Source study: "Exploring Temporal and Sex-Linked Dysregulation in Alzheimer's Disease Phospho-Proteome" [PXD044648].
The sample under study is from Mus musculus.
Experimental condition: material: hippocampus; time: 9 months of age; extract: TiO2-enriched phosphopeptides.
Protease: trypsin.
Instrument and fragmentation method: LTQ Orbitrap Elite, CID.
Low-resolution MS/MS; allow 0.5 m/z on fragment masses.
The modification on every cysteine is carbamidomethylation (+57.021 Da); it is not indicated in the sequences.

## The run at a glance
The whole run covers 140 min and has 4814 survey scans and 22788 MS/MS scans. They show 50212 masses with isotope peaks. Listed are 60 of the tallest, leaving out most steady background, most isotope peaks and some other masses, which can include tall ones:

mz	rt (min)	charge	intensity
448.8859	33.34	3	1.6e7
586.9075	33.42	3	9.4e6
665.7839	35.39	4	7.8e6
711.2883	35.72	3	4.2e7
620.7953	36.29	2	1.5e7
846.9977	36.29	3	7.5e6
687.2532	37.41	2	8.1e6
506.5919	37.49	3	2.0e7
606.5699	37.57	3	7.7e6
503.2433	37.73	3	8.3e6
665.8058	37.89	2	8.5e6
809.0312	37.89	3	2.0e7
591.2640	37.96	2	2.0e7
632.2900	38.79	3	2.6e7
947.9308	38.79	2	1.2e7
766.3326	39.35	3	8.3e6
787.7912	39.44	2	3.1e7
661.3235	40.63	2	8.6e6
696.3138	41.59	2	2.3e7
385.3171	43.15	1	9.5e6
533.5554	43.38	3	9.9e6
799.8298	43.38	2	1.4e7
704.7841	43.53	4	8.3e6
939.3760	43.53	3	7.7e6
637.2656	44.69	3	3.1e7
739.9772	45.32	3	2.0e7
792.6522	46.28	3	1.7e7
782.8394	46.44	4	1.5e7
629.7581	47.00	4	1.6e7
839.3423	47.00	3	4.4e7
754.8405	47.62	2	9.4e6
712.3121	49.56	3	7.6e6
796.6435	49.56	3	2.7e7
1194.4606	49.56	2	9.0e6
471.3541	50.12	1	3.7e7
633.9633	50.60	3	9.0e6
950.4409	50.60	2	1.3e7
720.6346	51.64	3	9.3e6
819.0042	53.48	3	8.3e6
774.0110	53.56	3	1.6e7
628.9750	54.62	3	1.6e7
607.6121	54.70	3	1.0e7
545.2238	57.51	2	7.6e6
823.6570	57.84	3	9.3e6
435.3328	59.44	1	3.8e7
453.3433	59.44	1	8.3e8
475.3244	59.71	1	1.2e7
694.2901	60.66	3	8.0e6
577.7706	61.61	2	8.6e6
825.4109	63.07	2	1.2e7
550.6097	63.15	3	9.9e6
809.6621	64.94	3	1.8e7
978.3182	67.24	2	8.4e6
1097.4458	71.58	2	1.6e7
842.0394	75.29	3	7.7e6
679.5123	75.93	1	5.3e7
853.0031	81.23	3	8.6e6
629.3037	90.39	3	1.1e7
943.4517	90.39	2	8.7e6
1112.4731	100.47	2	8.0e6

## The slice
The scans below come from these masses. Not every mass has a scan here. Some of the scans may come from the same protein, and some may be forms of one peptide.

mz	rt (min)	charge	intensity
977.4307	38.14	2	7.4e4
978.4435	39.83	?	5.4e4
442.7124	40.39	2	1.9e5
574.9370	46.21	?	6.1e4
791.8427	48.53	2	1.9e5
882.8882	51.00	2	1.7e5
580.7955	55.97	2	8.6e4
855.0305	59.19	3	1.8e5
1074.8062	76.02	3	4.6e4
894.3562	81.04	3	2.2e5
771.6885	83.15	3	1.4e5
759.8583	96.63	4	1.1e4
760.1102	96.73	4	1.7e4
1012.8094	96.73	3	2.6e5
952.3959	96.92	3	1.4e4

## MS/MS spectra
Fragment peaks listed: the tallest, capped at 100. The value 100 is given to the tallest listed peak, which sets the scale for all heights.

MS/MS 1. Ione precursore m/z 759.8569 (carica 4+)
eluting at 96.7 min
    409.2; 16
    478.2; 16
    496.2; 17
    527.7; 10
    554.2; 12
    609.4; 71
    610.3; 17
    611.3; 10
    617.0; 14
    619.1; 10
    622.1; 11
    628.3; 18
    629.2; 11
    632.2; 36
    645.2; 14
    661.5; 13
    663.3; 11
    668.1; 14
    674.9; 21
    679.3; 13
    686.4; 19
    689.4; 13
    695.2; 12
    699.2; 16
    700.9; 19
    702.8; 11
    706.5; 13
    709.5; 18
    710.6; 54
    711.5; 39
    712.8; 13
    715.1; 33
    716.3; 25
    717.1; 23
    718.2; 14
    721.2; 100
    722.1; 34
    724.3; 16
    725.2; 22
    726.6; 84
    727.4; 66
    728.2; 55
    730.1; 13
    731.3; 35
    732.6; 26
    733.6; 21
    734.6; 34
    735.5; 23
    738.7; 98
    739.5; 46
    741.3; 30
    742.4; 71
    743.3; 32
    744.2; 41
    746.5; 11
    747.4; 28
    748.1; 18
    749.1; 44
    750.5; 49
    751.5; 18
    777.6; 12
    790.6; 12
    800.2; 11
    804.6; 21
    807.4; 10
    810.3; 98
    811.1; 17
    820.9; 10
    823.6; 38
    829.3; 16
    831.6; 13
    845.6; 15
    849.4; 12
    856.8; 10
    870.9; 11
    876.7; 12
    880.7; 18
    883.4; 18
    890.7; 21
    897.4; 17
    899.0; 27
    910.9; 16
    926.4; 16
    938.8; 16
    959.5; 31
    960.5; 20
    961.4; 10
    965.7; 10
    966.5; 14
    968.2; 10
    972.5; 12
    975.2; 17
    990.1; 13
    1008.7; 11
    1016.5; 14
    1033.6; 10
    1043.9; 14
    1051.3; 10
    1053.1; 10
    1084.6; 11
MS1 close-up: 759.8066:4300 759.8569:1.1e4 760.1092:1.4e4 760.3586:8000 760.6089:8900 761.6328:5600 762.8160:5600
Assigned peaks:
  632.2 y5
  731.3 y6 +V
  959.5 y8 +DL
  496.2 b5
  609.4 b6 +I
  710.6 b7 +T
  823.6 b8 +I
  990.1 b18++
  610.3 b6 M+1
  960.5 y8 M+1
ID: ADLPVITIDPAS(+79.97)PQS(+79.97)PESVDLVNEELK
Conf.: low
Lower-ranked matches: ADLPVITIDPAS(+79.97)PQSPES(+79.97)VDLVNEELK - very low
The doubt is over which residue is modified.

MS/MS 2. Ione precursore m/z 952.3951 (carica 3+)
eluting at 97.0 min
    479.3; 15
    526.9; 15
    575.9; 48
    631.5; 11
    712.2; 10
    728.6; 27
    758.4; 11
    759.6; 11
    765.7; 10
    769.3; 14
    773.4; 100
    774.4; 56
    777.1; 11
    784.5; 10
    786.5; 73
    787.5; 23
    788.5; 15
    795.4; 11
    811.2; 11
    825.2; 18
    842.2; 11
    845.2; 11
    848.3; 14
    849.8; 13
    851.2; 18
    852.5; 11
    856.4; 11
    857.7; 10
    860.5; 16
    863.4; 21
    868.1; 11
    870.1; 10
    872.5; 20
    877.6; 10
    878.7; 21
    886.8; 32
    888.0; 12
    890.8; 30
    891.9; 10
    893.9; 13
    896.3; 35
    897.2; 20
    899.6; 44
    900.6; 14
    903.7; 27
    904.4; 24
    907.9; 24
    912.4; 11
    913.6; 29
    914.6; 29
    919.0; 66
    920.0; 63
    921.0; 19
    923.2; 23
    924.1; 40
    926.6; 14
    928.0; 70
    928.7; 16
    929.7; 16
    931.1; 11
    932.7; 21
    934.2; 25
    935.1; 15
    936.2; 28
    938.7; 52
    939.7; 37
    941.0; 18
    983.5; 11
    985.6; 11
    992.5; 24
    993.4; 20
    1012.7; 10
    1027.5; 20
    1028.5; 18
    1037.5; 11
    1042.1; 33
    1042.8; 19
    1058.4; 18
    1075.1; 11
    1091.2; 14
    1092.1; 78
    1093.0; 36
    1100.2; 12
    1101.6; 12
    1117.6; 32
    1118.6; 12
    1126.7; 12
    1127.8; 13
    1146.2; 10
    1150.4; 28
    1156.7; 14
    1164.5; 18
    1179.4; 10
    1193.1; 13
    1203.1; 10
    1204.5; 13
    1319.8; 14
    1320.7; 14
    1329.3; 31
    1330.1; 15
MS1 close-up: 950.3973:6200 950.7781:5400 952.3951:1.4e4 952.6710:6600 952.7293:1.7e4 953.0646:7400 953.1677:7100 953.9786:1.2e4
Assigned peaks:
  773.4 y7
  872.5 y8 +V
  1164.5 y10 +YE
  769.3 y13++ +DEE
  899.6 y15++ +FL
  1058.4 b9
  928.0 b15++
  992.5 b16++ +E
  1042.1 b17++ +V
  1204.5 b20++ +PDL
  774.4 y7 M+1
ID: GLPS(+79.97)NNS(+79.97)LDFLDEEYEVPDLDGTR
Conf.: high

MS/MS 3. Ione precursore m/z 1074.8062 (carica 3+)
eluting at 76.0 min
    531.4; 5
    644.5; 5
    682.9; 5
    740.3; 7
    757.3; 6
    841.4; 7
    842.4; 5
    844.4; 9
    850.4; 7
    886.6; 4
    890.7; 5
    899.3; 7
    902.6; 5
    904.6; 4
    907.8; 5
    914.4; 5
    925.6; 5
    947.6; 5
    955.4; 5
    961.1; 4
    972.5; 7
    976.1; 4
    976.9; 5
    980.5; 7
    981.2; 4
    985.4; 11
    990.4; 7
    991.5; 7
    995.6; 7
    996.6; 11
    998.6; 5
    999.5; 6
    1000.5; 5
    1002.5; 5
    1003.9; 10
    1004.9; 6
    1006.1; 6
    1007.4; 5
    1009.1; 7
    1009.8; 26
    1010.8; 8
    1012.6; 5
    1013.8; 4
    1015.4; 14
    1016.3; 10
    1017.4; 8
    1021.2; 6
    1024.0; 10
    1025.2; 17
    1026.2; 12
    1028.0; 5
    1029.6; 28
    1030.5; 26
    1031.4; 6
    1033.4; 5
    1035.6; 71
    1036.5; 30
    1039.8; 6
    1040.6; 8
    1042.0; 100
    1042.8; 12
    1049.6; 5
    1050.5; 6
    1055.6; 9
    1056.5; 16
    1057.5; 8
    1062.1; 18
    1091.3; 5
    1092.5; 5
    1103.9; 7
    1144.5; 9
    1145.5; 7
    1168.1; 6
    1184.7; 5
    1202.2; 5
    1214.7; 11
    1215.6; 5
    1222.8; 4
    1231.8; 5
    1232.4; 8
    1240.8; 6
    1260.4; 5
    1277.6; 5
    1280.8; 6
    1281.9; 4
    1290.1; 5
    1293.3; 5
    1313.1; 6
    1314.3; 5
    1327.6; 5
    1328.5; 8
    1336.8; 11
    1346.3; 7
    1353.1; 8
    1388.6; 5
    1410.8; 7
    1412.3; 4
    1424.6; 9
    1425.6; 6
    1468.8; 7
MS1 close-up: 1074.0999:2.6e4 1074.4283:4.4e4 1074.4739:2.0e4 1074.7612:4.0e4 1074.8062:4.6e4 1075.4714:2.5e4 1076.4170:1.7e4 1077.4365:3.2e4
Assigned peaks:
  757.3 y6
  1015.4 y8 +EE
  1214.7 y10 +AQ
  1327.6 y11 +L
  1424.6 y12 +P
  1328.5 y22++
  1025.2 b9
  850.4 b15-H3PO4++
  955.4 b17-H3PO4++
  1336.8 b23-H2O++
  1042.0 prec-H3PO4+++
  1016.3 y8 M+1
  1026.2 b9 M+1
  1215.6 y10 M+1
  1425.6 y12 M+1
ID: SVVNS(+79.97)PHHSTQS(+79.97)DTCPLAQEEILEINR picked at isotope +1
Conf.: very low
Lower-ranked matches: SVVNS(+79.97)PHHS(+79.97)TQSDTCPLAQEEILEINR picked at isotope +1 - very low; S(+79.97)VVNS(+79.97)PHHSTQSDTCPLAQEEILEINR picked at isotope +1 - very low; SVVNS(+79.97)PHHSTQSDT(+79.97)CPLAQEEILEINR picked at isotope +1 - very low
The doubt is over which residue is modified.

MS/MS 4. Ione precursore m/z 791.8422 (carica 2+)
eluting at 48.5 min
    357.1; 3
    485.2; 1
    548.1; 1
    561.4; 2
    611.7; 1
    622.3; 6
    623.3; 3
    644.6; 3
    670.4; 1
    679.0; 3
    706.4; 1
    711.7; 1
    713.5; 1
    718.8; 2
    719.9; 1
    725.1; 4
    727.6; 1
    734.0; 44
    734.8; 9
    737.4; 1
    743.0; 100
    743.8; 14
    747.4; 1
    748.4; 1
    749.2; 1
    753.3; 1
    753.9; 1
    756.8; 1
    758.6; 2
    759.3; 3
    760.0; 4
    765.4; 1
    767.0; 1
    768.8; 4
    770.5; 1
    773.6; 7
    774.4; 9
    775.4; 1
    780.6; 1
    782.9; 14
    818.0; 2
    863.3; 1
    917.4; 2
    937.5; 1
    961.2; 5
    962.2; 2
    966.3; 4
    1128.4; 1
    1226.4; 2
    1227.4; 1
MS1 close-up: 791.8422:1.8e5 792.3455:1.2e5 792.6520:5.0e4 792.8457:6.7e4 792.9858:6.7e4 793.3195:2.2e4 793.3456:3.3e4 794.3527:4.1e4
Assigned peaks:
  357.1 y3 +PLK
  622.3 y5 +HK
  961.2 b8
  718.8 b12++
  548.1 b5-H3PO4
  863.3 b8-H3PO4
  1128.4 b10-H3PO4
  743.0 prec-H3PO4++
  782.9 prec-H2O++
  623.3 y5 M+1
  962.2 b8 M+1
ID: SFES(+79.97)DAEDHKPLK
Conf.: moderate
Lower-ranked matches: S(+79.97)FESDAEDHKPLK - very low
The doubt is over which residue is modified.

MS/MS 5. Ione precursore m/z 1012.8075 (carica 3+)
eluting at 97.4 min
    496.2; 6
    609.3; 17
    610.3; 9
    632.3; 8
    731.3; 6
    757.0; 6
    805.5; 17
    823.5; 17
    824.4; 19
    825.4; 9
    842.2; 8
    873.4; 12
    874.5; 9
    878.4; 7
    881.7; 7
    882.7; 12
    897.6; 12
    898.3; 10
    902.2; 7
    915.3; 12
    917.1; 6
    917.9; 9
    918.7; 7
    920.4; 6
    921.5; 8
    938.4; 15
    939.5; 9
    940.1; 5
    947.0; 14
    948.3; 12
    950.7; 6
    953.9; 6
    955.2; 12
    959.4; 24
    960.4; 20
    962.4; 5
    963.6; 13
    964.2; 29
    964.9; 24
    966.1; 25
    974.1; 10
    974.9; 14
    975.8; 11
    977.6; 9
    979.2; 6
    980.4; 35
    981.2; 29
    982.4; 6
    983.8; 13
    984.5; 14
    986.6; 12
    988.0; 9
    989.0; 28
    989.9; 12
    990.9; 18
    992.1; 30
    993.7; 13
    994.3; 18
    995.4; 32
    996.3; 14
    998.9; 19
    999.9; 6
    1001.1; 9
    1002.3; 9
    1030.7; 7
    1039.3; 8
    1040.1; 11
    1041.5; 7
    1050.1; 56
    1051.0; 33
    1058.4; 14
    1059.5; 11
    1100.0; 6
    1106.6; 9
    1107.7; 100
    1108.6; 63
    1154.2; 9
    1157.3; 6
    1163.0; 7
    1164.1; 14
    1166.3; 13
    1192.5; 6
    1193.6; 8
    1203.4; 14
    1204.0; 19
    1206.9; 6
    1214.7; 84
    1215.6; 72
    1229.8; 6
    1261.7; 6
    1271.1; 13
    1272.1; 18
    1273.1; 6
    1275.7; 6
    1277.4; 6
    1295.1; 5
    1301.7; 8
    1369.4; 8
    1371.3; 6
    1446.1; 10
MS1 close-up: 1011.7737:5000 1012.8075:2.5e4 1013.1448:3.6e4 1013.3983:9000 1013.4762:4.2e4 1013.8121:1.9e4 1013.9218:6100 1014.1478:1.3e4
Assigned peaks:
  632.3 y5
  731.3 y6 +V
  959.4 y8 +DL
  882.7 y15++
  966.1 y16++ +S(+79.97)
  1050.1 y18++ +PA
  1107.7 y19++ +D
  1164.1 y20++ +I
  1214.7 y21++ +T
  1271.1 y22++ +I
  1369.4 y24++ +PV
  496.2 b5
  609.3 b6 +I
  823.5 b8 +TI
  938.4 b9 +D
  1106.6 b11 +PA
  1203.4 b22++
  917.1 y16-H3PO4++
  805.5 b8-H2O
  920.4 b9-H2O
  897.6 b17-H3PO4++
  1275.7 b24-H3PO4++
  1058.4 y9 or y19-H3PO4++
  980.4 prec-H3PO4+++
  610.3 b6 M+1
  939.5 b9 M+1
ID: ADLPVITIDPAS(+79.97)PQS(+79.97)PESVDLVNEELK
Conf.: high

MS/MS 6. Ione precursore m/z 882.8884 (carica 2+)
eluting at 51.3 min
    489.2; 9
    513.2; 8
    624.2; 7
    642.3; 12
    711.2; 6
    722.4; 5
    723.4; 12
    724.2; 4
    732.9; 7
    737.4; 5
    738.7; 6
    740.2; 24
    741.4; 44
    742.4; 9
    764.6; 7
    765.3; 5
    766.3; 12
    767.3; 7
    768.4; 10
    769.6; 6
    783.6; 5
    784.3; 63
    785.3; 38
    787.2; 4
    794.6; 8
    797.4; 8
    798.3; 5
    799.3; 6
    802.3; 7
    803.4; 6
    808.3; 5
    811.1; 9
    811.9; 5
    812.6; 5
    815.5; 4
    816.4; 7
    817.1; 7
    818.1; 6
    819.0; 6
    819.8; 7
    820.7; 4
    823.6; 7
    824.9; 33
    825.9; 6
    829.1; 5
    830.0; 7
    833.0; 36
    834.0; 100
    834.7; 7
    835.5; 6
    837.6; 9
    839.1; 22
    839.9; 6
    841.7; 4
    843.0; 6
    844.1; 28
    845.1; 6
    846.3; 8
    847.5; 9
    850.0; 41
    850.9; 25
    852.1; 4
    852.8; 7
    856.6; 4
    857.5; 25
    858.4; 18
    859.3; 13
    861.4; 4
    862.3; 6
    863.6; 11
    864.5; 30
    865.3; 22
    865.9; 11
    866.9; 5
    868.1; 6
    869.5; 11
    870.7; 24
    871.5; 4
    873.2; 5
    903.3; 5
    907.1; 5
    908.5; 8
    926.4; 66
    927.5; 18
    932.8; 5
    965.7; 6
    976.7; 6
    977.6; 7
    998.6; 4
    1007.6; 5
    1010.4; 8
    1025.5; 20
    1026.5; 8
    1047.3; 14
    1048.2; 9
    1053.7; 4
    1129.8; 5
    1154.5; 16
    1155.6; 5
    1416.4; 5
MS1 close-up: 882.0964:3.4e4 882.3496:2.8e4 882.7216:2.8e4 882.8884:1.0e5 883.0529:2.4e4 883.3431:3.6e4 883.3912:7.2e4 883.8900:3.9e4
Assigned peaks:
  768.4 y7
  869.5 y8 +T
  926.4 y9 +G
  1025.5 y10 +V
  1154.5 y11 +E
  740.2 b7
  1416.4 b14
  513.2 b6-H3PO4
  642.3 b7-H3PO4
  741.4 b8-H3PO4
  798.3 b9-H3PO4
  834.0 prec-H3PO4++
  742.4 b8-H3PO4 M+1
  769.6 y7 M+1
  927.5 y9 M+1
  1026.5 y10 M+1
  1155.6 y11 M+1
ID: DSVS(+79.97)AAEVGTGQYATTK
Conf.: moderate
Lower-ranked matches: DS(+79.97)VSAAEVGTGQYATTK - very low
The doubt is over which residue is modified.

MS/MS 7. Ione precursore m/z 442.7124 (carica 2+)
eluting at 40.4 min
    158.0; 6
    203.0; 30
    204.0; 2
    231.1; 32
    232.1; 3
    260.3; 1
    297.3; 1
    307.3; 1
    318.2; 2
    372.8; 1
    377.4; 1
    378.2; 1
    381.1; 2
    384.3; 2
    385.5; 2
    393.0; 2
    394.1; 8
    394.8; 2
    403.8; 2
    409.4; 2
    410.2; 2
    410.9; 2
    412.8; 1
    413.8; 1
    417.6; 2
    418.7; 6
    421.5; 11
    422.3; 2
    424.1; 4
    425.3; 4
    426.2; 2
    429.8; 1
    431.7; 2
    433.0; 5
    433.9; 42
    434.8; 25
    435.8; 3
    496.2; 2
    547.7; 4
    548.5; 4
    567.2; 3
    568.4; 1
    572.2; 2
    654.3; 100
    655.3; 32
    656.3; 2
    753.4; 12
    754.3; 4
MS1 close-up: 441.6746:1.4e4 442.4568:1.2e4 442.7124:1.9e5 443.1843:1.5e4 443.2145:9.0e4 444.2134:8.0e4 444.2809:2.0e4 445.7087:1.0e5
Assigned peaks:
  567.2 y5
  654.3 y6 +S
  753.4 y7 +V
  231.1 b2 +MV
  203.0 a2
  433.9 prec-H2O++
  655.3 y6 M+1
  754.3 y7 M+1
ID: MVSADAYK
Conf.: moderate

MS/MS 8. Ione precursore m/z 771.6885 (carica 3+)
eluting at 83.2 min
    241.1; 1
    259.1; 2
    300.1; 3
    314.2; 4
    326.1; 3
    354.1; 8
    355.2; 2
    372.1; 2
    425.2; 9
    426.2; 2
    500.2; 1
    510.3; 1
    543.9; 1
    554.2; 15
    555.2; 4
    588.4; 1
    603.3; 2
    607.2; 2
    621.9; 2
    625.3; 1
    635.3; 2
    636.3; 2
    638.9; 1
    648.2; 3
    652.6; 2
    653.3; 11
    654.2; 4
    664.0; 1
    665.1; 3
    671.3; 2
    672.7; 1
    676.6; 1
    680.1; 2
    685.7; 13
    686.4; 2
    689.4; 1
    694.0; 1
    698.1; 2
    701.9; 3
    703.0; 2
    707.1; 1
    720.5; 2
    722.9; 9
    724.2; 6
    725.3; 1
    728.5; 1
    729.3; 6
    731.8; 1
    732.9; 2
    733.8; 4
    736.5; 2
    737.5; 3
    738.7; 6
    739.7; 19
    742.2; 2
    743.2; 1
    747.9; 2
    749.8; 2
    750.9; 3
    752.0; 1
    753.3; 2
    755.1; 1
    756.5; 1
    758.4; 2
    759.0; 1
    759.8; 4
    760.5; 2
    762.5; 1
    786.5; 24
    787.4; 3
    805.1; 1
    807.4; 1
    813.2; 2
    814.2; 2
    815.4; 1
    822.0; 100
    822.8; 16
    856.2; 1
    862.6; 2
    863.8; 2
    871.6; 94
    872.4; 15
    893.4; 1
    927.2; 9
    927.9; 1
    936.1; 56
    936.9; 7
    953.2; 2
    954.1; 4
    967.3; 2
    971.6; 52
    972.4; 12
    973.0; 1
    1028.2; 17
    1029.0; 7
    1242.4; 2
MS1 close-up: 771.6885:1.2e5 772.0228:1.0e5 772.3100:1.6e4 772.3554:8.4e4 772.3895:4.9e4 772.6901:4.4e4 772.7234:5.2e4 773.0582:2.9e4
Assigned peaks:
  665.1 y11++
  729.3 y12++ +E
  786.5 y13++ +N
  822.0 y14++ +A
  871.6 y15++ +V
  936.1 y16++ +E
  971.6 y17++ +A
  1028.2 y18++ +I
  685.7 y18+++
  259.1 b2 +EE
  671.3 b6
  698.1 b12++
  737.5 y13-H3PO4++
  927.2 y16-H2O++
  722.9 y19-H2O+++
  354.1 b3-H2O
  425.2 b4-H2O
  554.2 b5-H2O
  733.8 b14-H3PO4++
  653.3 b6-H2O or y18-H3PO4+++
  355.2 b3-H2O M+1
  426.2 b4-H2O M+1
  555.2 b5-H2O M+1
ID: EEIAEVANEIES(+79.97)LGSTEERK
Conf.: low
Lower-ranked matches: EEIAEVANEIESLGS(+79.97)TEERK - very low
The doubt is over which residue is modified.

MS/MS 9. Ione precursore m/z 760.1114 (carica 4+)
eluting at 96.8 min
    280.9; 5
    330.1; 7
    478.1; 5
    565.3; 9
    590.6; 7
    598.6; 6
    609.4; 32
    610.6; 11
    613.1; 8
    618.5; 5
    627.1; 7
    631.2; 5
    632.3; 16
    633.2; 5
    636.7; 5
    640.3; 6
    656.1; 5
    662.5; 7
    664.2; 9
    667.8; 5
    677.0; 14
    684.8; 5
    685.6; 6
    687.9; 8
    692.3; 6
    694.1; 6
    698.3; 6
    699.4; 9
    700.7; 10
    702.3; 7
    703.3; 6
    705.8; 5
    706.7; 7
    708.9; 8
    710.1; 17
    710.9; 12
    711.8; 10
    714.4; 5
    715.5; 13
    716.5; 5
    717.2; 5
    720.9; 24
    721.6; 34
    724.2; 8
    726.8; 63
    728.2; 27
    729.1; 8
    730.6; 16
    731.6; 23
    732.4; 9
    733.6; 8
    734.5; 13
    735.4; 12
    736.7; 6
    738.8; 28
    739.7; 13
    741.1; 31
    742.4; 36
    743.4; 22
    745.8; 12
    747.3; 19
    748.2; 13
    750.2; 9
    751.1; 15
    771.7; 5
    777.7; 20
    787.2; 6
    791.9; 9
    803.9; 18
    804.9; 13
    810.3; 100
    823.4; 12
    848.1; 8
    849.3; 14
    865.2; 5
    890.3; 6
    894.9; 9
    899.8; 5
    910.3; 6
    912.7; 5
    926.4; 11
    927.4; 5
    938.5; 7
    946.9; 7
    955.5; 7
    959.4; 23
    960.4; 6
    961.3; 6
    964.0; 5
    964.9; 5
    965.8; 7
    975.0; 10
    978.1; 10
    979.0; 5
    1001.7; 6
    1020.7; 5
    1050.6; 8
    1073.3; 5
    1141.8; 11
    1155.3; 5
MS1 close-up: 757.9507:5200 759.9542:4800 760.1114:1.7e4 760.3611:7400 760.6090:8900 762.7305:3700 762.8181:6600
Assigned peaks:
  632.3 y5
  731.6 y6 +V
  959.4 y8 +DL
  726.8 y12++
  609.4 b6
  823.4 b8 +TI
  938.5 b9 +D
  750.2 b14++
  720.9 y13-H3PO4++
  677.0 b13-H2O++
  741.1 b14-H2O++
  610.6 b6 M+1
  633.2 y5 M+1
  732.4 y6 M+1
  960.4 y8 M+1
ID: ADLPVITIDPAS(+79.97)PQSPES(+79.97)VDLVNEELK picked at isotope +1
Conf.: low
Lower-ranked matches: ADLPVITIDPAS(+79.97)PQS(+79.97)PESVDLVNEELK picked at isotope +1 - very low
The doubt is over which residue is modified.

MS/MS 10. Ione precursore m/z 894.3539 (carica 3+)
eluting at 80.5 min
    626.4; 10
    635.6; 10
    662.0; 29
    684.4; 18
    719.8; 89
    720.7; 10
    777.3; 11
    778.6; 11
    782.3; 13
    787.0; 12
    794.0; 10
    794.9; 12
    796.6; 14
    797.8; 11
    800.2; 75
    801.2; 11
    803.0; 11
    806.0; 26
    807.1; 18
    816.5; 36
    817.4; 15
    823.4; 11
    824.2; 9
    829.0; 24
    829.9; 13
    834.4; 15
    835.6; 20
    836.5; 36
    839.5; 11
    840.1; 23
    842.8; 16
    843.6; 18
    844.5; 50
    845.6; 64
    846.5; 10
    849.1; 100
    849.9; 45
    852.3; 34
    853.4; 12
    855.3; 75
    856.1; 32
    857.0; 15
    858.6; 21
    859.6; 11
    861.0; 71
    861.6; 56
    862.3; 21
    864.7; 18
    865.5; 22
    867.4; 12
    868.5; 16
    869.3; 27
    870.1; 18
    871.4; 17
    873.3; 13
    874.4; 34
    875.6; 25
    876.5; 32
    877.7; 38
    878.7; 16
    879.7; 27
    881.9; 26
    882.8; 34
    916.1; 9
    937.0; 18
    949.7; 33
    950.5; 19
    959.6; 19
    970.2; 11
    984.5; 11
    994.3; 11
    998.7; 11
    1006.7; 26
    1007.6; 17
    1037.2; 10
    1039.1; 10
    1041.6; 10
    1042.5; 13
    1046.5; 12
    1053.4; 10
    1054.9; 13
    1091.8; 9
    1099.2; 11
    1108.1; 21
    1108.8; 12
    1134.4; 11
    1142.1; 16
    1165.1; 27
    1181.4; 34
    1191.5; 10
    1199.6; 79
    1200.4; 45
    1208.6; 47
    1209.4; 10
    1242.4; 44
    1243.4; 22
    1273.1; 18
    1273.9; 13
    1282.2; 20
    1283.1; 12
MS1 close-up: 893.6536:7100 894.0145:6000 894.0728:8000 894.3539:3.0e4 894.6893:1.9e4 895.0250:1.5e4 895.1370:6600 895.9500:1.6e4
Assigned peaks:
  782.3 y7
  1242.4 y11
  855.3 b8
  984.5 b9 +E
  719.8 b13++
  949.7 b17++
  1042.5 b19++ +NA
  1108.1 b20++ +M
  1165.1 b21++ +N
  1208.6 b22++ +S
  1282.2 b23++ +F
  1053.4 b10-H3PO4
  684.4 b6 or b12++
  861.6 prec-H3PO4+++
  856.1 b8 M+1
  1243.4 y11 M+1
ID: EKEPAEGNES(+79.97)SEAPS(+79.97)PVNAMNSFV picked at isotope +1
Conf.: low
Lower-ranked matches: EKEPAEGNESS(+79.97)EAPS(+79.97)PVNAMNSFV picked at isotope +1 - very low
The doubt is over which residue is modified.

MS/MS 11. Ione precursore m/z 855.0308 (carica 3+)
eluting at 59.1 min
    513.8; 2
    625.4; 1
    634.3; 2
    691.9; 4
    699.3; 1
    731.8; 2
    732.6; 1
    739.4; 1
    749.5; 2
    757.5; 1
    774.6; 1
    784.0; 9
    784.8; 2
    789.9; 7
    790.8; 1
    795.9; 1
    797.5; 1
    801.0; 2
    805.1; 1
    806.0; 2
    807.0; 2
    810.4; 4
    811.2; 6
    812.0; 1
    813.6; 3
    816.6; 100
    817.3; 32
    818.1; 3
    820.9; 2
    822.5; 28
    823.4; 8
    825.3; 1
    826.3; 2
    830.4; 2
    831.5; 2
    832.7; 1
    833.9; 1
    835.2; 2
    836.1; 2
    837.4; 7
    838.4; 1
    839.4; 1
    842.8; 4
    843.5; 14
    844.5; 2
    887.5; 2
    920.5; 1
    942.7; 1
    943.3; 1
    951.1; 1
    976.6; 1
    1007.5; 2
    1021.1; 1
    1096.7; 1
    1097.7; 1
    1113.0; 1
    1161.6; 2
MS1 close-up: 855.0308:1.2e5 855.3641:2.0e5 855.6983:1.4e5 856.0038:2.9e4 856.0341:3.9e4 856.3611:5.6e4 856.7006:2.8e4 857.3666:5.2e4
Assigned peaks:
  811.2 y6
  513.8 y8++ +SQ
  691.9 y11++ +DKL
  731.8 y17+++
  1161.6 y18++ +E
  822.5 prec-H3PO4+++
ID: QLEYQQFEDDKLSQRSS(+79.97)SS(+79.97)K
Conf.: very low
Lower-ranked matches: QLEYQQFEDDKLSQRSSS(+79.97)S(+79.97)K - very low; QLEYQQFEDDKLSQRS(+79.97)SSS(+79.97)K - very low; QLEYQQFEDDKLSQRSS(+79.97)S(+79.97)SK - very low
The doubt is over which residue is modified.

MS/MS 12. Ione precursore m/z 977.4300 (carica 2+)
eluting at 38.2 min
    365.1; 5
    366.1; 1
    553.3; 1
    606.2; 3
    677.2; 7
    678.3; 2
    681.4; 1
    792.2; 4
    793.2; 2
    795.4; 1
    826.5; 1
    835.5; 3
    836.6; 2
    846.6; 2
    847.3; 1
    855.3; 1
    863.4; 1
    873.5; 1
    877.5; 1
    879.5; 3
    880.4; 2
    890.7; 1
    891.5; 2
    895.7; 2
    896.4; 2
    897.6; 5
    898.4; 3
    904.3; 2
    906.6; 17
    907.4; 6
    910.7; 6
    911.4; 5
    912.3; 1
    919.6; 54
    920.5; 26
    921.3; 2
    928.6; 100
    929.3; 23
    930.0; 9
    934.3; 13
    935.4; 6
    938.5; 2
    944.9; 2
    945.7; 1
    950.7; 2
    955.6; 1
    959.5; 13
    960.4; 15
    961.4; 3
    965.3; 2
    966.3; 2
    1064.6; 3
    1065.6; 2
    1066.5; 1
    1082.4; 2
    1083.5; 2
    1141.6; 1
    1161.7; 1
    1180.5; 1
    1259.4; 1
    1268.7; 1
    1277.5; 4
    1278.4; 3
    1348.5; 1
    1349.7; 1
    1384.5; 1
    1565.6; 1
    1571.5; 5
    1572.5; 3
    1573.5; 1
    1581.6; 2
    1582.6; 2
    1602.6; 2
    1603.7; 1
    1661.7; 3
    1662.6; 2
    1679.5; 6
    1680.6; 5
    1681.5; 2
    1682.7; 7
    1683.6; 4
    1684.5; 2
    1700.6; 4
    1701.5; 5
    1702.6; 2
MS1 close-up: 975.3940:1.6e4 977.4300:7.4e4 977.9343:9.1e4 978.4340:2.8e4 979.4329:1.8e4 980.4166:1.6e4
Assigned peaks: none made
ID: no peptide assigned

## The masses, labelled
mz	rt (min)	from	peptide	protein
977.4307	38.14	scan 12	unassigned	-
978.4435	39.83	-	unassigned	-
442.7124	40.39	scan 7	MVSADAYK (uncertain)	Cnp, if the peptide is right
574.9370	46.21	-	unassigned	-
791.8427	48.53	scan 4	SFES(+79.97)DAEDHKPLK (site uncertain)	Nrcam
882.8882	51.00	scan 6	DSVS(+79.97)AAEVGTGQYATTK (site uncertain)	Epb41l3
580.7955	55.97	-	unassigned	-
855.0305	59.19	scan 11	QLEYQQFEDDKLSQRSS(+79.97)SS(+79.97)K (only a guess)	Epb41l3, if the peptide is right
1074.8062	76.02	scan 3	SVVNS(+79.97)PHHSTQS(+79.97)DTCPLAQEEILEINR picked at isotope +1 (only a guess)	Kcnc1, if the peptide is right
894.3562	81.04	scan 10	EKEPAEGNES(+79.97)SEAPS(+79.97)PVNAMNSFV picked at isotope +1 (only a guess)	Nrcam (or a close relative), if the peptide is right
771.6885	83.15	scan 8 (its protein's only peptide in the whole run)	EEIAEVANEIES(+79.97)LGSTEERK (site uncertain)	Cyth1 (rests on one peptide)
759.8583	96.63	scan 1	ADLPVITIDPAS(+79.97)PQS(+79.97)PESVDLVNEELK (site uncertain)	Slc9a1
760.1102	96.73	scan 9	ADLPVITIDPAS(+79.97)PQSPES(+79.97)VDLVNEELK picked at isotope +1 (site uncertain)	Slc9a1
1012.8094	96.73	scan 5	ADLPVITIDPAS(+79.97)PQS(+79.97)PESVDLVNEELK	Slc9a1
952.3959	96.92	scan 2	GLPS(+79.97)NNS(+79.97)LDFLDEEYEVPDLDGTR	Pde2a